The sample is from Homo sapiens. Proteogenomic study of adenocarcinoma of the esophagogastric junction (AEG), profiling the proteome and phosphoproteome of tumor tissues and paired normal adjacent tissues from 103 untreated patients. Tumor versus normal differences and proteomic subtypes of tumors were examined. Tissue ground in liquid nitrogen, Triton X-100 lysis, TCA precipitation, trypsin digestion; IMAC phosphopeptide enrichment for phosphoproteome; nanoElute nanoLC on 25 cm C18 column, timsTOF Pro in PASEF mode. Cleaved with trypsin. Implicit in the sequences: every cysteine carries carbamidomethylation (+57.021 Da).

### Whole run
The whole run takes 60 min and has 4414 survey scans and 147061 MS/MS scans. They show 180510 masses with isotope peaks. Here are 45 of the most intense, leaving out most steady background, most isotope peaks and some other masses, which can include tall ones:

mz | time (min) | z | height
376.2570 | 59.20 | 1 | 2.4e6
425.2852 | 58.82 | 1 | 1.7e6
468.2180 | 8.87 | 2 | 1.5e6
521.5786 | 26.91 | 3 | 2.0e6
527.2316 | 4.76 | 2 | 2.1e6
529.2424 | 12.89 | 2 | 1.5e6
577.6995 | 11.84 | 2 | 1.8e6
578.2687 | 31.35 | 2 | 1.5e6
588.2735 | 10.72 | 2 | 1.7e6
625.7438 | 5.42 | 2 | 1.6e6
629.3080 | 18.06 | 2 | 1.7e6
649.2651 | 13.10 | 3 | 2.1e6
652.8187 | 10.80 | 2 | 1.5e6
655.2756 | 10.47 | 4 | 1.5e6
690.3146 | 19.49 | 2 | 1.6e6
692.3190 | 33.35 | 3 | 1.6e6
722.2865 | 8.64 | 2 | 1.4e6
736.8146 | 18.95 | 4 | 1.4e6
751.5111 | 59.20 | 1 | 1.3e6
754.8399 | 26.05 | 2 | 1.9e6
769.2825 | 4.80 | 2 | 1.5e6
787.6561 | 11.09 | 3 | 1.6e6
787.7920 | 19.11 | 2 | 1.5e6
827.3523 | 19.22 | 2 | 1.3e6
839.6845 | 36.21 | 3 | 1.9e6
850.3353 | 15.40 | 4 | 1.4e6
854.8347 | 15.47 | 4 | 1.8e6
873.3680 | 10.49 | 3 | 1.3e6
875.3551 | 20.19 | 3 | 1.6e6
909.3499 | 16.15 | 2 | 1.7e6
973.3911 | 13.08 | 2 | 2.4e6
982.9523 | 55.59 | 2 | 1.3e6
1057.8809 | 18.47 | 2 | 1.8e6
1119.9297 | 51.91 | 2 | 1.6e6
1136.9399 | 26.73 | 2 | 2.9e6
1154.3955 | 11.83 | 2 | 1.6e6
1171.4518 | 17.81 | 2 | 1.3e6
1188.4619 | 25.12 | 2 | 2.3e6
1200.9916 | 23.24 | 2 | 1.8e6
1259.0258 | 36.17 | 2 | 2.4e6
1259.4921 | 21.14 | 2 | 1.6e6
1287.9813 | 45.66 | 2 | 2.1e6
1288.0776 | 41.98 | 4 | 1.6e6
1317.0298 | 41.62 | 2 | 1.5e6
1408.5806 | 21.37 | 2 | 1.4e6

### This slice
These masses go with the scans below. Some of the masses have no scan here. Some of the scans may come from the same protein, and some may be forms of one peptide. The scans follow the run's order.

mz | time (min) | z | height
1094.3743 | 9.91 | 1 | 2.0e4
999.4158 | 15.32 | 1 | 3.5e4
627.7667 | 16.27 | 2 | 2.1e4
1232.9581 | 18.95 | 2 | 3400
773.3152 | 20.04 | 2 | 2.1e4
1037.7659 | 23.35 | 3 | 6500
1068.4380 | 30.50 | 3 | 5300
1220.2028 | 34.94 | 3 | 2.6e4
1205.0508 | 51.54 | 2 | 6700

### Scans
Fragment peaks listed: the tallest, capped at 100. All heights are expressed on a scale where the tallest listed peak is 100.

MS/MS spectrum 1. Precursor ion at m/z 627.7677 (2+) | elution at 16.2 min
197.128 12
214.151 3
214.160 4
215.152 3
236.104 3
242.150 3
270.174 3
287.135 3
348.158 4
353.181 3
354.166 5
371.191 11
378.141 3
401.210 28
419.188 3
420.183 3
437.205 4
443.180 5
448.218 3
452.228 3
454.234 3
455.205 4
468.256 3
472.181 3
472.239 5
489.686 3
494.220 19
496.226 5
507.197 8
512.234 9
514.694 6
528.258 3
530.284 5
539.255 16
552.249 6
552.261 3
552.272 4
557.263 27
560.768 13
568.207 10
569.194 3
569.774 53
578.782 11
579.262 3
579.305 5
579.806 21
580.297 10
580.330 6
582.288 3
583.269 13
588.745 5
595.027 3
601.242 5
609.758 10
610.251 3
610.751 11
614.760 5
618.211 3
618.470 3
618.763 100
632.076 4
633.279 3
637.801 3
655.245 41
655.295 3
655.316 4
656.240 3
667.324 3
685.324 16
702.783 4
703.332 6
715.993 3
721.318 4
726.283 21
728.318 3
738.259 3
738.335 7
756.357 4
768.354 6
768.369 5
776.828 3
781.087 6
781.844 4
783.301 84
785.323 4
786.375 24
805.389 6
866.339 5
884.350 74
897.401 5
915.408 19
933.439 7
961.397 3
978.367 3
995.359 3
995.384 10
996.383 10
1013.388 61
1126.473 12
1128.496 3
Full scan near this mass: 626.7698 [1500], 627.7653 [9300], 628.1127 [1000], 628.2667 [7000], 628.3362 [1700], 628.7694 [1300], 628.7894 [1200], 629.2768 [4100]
Candidate: QLETGASS[Phospho]PER
ID confidence: 0.98
Also possible: n/a
Protein: Zinc finger and BTB domain-containing protein 20 (ZBTB20, Q9HC78)
Explained peaks:
401.21: y3
568.21: y4
655.25: y5
726.28: y6
783.30: y7
884.35: y8
1013.39: y9
507.20: y9++
1126.47: y10
242.15: b2
371.19: b3
472.24: b4
287.14: y2-NH3
557.26: y5-H3PO4
685.32: y7-H3PO4
786.38: y8-H3PO4
866.34: y8-H2O
915.41: y9-H3PO4
995.38: y9-H2O
353.18: b3-H2O
354.17: b3-NH3
454.23: b4-H2O
455.21: b4-NH3
512.23: b5-NH3
582.29: b6-H2O
583.27: b6-NH3
756.36: b8-H3PO4
214.15: a2
578.78: p-H3PO4++
618.76: p-H2O++
996.38: y9-H2O M+1

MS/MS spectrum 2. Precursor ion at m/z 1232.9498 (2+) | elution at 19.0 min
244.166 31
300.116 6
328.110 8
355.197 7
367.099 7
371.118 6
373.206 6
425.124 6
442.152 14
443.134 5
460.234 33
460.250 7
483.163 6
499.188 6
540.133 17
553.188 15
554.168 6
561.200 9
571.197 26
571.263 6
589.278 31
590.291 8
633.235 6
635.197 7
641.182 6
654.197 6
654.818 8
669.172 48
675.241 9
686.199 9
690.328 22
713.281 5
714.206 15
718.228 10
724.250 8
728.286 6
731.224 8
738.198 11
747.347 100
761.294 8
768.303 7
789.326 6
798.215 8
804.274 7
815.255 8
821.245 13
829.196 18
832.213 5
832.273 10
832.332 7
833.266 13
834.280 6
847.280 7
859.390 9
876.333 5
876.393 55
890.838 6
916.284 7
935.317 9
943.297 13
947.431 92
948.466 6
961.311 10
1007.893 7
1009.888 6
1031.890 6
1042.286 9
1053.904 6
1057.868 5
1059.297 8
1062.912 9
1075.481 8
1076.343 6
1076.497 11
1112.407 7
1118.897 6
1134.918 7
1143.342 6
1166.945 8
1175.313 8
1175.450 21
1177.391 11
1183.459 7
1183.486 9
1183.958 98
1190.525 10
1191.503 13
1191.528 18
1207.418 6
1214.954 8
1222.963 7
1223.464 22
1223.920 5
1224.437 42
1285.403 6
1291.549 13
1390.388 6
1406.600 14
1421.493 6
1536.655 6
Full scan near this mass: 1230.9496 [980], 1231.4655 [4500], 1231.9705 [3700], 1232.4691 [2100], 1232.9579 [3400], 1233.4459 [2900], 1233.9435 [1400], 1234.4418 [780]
Candidate: NES[Phospho]EECTEDTDQAEGTESEPK
ID confidence: 0.99
Also possible: n/a
Protein: Zinc finger and BTB domain-containing protein 20 (ZBTB20, Q9HC78)
Explained peaks:
244.17: y2
373.21: y3
460.23: y4
589.28: y5
690.33: y6
747.35: y7
876.39: y8
947.43: y9
1075.48: y10
1190.53: y11
1291.55: y12
1406.60: y13
768.30: y14++
540.13: b4
669.17: b5
829.20: b6
1059.30: b8
1390.39: b11
355.20: y3-H2O
571.26: y5-H2O
442.15: b4-H3PO4
571.20: b5-H3PO4
731.22: b6-H3PO4
832.27: b7-H3PO4
961.31: b8-H3PO4
1042.29: b8-NH3
1076.34: b9-H3PO4
1177.39: b10-H3PO4
641.18: a5
1183.96: p-H3PO4++
1223.92: p-H2O++
1224.44: p-NH3++

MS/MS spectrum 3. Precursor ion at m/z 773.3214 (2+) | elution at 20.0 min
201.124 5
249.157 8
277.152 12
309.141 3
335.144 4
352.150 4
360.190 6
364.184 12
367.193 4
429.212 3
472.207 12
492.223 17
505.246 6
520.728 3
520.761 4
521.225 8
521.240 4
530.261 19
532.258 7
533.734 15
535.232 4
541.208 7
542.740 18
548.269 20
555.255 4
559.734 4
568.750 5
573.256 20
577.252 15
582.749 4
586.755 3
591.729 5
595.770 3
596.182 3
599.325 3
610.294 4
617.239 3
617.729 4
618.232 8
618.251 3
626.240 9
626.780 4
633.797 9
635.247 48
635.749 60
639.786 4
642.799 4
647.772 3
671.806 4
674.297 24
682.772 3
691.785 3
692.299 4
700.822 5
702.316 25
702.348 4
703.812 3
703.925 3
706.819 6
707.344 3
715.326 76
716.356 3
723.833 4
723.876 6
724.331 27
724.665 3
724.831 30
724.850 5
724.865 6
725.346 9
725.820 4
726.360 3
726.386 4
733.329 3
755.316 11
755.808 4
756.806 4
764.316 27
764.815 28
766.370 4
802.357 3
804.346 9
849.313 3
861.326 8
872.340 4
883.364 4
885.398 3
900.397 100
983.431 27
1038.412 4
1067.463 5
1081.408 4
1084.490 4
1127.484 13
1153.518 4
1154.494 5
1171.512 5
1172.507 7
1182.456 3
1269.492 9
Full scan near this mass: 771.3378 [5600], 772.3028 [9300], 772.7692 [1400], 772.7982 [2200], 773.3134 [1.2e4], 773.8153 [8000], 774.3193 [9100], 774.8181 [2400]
Candidate: YLSTT[Phospho]PETTHCR
ID confidence: 0.99
Also possible: n/a
Protein: Zinc finger and BTB domain-containing protein 20 (ZBTB20, Q9HC78)
Explained peaks:
335.14: y2
472.21: y3
573.26: y4
674.30: y5
900.40: y7
1081.41: y8
541.21: y8++
1182.46: y9
591.73: y9++
1269.49: y10
635.25: y10++
691.79: y11++
277.15: b2
364.18: b3
872.34: b7
555.26: y4-H2O
883.36: y7-NH3
983.43: y8-H3PO4
492.22: y8-H3PO4++
1084.49: y9-H3PO4
542.74: y9-H3PO4++
1171.51: y10-H3PO4
626.24: y10-H2O++
642.80: y11-H3PO4++
548.27: b5-H3PO4
249.16: a2
724.33: p-H3PO4++
764.32: p-H2O++
764.82: p-NH3++
201.12: internal LS
635.75: y10++ M+1
724.83: p-H3PO4++ M+1
1172.51: y10-H3PO4 M+1

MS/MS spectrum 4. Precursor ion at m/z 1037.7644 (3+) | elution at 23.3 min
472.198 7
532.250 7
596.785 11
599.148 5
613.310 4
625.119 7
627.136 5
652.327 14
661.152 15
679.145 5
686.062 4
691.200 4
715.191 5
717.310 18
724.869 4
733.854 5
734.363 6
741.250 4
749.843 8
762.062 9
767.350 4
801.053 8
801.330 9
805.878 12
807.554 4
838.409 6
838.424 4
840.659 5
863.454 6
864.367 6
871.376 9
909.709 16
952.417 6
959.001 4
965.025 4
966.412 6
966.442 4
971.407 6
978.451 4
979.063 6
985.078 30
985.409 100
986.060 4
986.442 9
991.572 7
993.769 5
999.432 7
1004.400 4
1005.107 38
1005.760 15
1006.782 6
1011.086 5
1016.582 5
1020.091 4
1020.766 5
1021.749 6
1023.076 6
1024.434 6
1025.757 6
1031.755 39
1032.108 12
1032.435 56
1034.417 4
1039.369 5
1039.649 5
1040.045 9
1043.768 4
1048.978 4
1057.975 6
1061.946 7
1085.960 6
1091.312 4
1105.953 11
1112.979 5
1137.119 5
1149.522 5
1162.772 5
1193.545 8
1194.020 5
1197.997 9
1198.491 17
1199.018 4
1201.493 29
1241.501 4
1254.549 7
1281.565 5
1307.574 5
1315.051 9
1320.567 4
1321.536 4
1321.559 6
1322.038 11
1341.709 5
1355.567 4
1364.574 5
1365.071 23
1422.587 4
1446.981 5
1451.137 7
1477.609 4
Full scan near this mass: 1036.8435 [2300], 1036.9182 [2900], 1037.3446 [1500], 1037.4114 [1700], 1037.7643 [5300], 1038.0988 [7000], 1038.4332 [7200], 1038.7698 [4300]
Candidate: GTPESGTSGQSS[Phospho]DTESGYLQSHPQHSVDR
ID confidence: 0.65
Also possible: GTPESGTSGQS[Phospho]SDTESGYLQSHPQHSVDR, 0.10; GTPESGTSGQSSDT[Phospho]ESGYLQSHPQHSVDR, 0.05; other, 0.20
Protein: Zinc finger and BTB domain-containing protein 20 (ZBTB20, Q9HC78), if the peptide is right
Explained peaks, assuming the first:
613.31: y5
838.42: y7
652.33: y11++
733.85: y12++
805.88: y14++
978.45: y17++
1061.95: y18++
1198.00: y21++
1241.50: y22++
1320.57: y24++
985.08: y27+++
472.20: b5
717.31: b8
724.87: y12-H2O++
1355.57: y25-NH3++
971.41: b11-H2O
1005.11: p-H3PO4+++
1031.76: p-H2O+++
1032.11: p-NH3+++
985.41: y27+++ M+1
1198.49: y21++ M+1

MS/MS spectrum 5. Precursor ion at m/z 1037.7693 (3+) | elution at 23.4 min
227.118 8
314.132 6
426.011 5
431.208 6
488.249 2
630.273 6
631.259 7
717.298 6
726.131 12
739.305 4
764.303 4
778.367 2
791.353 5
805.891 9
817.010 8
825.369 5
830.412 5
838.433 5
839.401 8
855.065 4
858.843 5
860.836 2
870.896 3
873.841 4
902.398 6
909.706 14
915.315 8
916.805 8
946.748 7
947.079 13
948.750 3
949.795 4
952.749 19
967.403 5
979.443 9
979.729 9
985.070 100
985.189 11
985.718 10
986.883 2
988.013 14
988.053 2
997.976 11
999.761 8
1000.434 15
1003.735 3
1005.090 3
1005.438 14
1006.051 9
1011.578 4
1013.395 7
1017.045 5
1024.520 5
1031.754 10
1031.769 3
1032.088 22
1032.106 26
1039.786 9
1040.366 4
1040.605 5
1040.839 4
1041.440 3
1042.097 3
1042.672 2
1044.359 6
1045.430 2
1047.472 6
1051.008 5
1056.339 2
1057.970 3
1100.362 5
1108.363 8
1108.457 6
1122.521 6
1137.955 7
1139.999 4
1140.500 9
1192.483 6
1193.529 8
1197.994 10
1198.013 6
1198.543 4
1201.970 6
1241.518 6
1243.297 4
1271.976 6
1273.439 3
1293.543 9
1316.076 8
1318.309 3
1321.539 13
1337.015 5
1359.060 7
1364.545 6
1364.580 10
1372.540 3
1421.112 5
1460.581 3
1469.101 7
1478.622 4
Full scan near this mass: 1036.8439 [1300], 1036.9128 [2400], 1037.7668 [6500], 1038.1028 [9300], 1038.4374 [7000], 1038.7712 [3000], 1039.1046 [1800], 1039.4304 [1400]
Candidate: GTPESGTSGQSS[Phospho]DTESGYLQSHPQHSVDR
ID confidence: 0.25
Also possible: GTPESGTSGQS[Phospho]SDTESGYLQSHPQHSVDR, 0.20; GTPESGTSGQSSDTESGY[Phospho]LQSHPQHSVDR, 0.15; GTPESGTSGQSSDTESGYLQS[Phospho]HPQHSVDR, 0.10; other, 0.30
Protein: Zinc finger and BTB domain-containing protein 20 (ZBTB20, Q9HC78), if the peptide is right
Explained peaks, assuming the first:
838.43: y7
488.25: y8++
805.89: y14++
1197.99: y21++
1241.52: y22++
630.27: b7
717.30: b8
902.40: b10
1469.10: b28++
1478.62: y28-H3PO4++
1460.58: b28-NH3++
1005.09: p-H3PO4+++
1031.77: p-H2O+++
1032.09: p-NH3+++

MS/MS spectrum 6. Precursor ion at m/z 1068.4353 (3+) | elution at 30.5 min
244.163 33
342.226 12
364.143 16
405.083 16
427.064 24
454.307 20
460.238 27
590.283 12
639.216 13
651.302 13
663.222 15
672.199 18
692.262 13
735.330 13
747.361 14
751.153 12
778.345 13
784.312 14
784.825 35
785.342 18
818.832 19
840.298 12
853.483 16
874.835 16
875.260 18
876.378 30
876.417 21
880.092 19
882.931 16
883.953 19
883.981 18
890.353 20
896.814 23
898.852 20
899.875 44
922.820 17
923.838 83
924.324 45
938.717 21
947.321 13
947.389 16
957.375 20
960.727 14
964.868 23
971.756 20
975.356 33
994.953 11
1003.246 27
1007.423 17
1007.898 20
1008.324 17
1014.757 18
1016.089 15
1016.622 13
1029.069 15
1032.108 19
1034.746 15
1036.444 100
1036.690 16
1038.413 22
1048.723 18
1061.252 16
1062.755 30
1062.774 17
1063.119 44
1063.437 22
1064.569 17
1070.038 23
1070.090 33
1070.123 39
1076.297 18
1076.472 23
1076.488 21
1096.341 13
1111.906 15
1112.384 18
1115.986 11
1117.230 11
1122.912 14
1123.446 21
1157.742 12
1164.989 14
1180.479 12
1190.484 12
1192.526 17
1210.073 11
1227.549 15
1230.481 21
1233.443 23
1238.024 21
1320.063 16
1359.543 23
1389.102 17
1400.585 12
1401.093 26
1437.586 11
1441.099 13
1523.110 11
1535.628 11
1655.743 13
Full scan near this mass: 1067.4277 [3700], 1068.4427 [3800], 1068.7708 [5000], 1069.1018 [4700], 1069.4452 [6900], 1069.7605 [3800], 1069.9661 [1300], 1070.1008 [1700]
Compared with scan 2, this peptide measures about 738.40 Da heavier. Recurring here: scan 2's y2, y4, y7 and y8.
Candidate: VQILERNES[Phospho]EECTEDTDQAEGTESEPK
ID confidence: 0.85
Also possible: other, 0.15
Protein: Zinc finger and BTB domain-containing protein 20 (ZBTB20, Q9HC78)
Explained peaks:
244.16: y2
460.24: y4
747.36: y7
876.38: y8
1535.63: y14
818.83: y15++
898.85: y16++
454.31: b4
853.48: b7
784.31: b12++
1007.42: b16++
735.33: b12-H3PO4++
890.35: b14-H2O++
1062.77: p-NH3+++

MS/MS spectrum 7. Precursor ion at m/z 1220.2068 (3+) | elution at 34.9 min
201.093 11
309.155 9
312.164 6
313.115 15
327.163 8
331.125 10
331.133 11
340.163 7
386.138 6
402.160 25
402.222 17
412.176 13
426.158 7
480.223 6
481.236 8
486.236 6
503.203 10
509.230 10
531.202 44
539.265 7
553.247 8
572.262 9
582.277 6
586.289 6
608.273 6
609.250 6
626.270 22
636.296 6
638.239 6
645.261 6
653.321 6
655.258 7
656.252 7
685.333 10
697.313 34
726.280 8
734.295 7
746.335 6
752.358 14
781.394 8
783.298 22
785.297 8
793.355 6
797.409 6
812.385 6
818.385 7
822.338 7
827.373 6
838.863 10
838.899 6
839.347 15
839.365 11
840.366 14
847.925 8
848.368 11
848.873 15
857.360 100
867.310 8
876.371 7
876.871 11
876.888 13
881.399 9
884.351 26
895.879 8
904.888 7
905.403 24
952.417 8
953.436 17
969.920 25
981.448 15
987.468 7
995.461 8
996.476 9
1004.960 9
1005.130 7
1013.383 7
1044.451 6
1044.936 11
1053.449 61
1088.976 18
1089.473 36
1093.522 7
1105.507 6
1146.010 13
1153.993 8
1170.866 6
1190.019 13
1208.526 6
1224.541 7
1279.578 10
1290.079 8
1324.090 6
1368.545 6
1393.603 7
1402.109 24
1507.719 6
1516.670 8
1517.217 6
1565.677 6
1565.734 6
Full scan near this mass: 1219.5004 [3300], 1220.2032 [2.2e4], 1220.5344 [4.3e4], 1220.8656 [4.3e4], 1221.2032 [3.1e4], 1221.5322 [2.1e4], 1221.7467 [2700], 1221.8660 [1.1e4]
Against scan 1, the neutral mass is about 2404.08 Da heavier. Recurring here: scan 1's y6, y7, y8 and y9.
Candidate: DSQAEPTQPEQAAEAPAEGGPQTNQLETGASS[Phospho]PER
ID confidence: 0.75
Also possible: DSQAEPTQPEQAAEAPAEGGPQTNQLETGAS[Phospho]SPER, 0.10
Protein: Zinc finger and BTB domain-containing protein 20 (ZBTB20, Q9HC78)
Explained peaks, assuming the first:
726.28: y6
783.30: y7
884.35: y8
1013.38: y9
876.37: y16++
904.89: y17++
1053.45: y20++
1088.98: y21++
1224.54: y24++
331.13: b3
402.16: b4
531.20: b5
857.36: b8
685.33: y7-H3PO4
867.31: y8-NH3
838.86: y15-H2O++
839.37: y15-NH3++
895.88: y17-H2O++
1044.45: y20-H2O++
1044.94: y20-NH3++
1279.58: y25-H2O++
313.12: b3-H2O
839.35: b8-H2O
309.16: internal PTQ-H2O
327.16: internal PTQ
340.16: internal GGPQ
509.23: internal PAEGGP
876.87: y16++ M+1
1089.47: y21++ M+1

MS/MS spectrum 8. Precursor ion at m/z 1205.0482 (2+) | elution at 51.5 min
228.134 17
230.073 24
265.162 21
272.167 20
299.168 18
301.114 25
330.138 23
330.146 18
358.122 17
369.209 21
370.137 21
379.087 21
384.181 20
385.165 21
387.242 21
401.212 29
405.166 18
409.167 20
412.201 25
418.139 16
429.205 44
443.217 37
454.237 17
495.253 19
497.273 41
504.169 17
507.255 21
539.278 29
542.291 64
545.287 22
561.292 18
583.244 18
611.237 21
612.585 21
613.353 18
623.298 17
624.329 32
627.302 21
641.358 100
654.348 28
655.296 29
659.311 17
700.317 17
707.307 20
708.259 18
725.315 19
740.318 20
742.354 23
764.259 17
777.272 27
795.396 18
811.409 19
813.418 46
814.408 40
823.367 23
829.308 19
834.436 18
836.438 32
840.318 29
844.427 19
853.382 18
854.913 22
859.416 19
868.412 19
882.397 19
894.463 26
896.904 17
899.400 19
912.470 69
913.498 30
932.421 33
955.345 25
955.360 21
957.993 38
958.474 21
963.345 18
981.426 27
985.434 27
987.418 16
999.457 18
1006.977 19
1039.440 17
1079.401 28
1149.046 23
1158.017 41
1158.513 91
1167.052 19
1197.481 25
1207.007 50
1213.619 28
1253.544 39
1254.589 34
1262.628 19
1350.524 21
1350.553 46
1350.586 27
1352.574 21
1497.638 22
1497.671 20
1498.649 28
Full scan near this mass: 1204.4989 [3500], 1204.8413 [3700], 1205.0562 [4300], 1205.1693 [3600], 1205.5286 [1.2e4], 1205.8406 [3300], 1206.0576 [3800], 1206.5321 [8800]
Candidate: IVSQNVGDVFPGIQDSGQDT[Phospho]PR
ID confidence: 0.85
Also possible: IVSQNVGDVFPGIQDS[Phospho]GQDTPR, 0.05
Protein: Zinc finger and BTB domain-containing protein 20 (ZBTB20, Q9HC78)
Explained peaks, assuming the first:
272.17: y2
840.32: y7
955.35: y8
1350.55: y12
1497.64: y13
542.29: b5
641.36: b6
813.42: b8
912.47: b9
1213.62: b12
742.35: y7-H3PO4
985.43: y9-H3PO4
700.32: y13-H3PO4++
740.32: y13-H2O++
624.33: b6-NH3
795.40: b8-H2O
894.46: b9-H2O
299.17: internal GIQ
301.11: internal GQD
330.14: internal SQN
429.21: internal VSQN
1498.65: y13 M+1

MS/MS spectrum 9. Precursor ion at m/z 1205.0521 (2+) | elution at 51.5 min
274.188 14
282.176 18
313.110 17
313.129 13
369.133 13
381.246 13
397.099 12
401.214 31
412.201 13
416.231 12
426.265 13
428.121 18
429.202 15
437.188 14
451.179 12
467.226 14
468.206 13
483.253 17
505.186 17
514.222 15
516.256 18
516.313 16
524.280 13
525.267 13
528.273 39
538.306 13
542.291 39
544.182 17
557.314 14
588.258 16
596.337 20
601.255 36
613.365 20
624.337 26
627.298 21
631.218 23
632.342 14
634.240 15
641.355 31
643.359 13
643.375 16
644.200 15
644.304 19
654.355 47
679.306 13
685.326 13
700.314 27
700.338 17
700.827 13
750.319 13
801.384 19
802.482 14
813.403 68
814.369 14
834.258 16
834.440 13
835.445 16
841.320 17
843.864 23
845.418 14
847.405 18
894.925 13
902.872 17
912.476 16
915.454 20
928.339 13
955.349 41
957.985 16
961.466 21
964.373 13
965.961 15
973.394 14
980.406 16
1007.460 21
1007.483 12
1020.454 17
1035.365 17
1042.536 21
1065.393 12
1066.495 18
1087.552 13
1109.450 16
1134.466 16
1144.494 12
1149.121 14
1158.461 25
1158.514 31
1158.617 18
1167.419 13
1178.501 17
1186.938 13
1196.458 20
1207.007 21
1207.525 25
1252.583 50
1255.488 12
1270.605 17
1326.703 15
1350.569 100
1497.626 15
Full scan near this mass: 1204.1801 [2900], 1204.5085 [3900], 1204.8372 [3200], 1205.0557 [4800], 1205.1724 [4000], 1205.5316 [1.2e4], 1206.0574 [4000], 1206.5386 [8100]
Same precursor as scan 8 and at about the same time. The peaks in common include that scan's b5, b6, b8, b9, y8, y12 and y13.
Candidate: IVSQNVGDVFPGIQDSGQDT[Phospho]PR
ID confidence: 0.75
Also possible: IVSQNVGDVFPGIQDS[Phospho]GQDTPR, 0.15
Protein: Zinc finger and BTB domain-containing protein 20 (ZBTB20, Q9HC78)
Explained peaks, assuming the first:
955.35: y8
1350.57: y12
1497.63: y13
542.29: b5
641.36: b6
813.40: b8
912.48: b9
1326.70: b13
1065.39: y9-H2O
1252.58: y12-H3PO4
700.34: y13-H3PO4++
282.18: b3-H2O
524.28: b5-H2O
525.27: b5-NH3
624.34: b6-NH3
613.37: a6
401.21: internal VFPG

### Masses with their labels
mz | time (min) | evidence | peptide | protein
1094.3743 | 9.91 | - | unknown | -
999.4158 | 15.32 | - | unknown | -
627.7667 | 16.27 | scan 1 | QLETGASS[Phospho]PER | ZBTB20
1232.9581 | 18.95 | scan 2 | NES[Phospho]EECTEDTDQAEGTESEPK | ZBTB20
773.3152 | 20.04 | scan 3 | YLSTT[Phospho]PETTHCR | ZBTB20
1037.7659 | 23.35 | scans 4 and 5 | GTPESGTSGQSS[Phospho]DTESGYLQSHPQHSVDR (uncertain) | ZBTB20, if the peptide is right
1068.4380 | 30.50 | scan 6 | VQILERNES[Phospho]EECTEDTDQAEGTESEPK | ZBTB20
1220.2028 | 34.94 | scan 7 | DSQAEPTQPEQAAEAPAEGGPQTNQLETGASS[Phospho]PER (site uncertain) | ZBTB20
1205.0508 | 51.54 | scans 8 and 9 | IVSQNVGDVFPGIQDSGQDT[Phospho]PR (site uncertain) | ZBTB20

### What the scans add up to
- Scans 1, 2, 3, 6, 7, 8 and 9: 6 peptides of Zinc finger and BTB domain-containing protein 20 (ZBTB20, Q9HC78). These scans cover residues 192-213, 301-312, 345-371 and 401-435 of its 741 residues. Scans 4 and 5 may belong here too.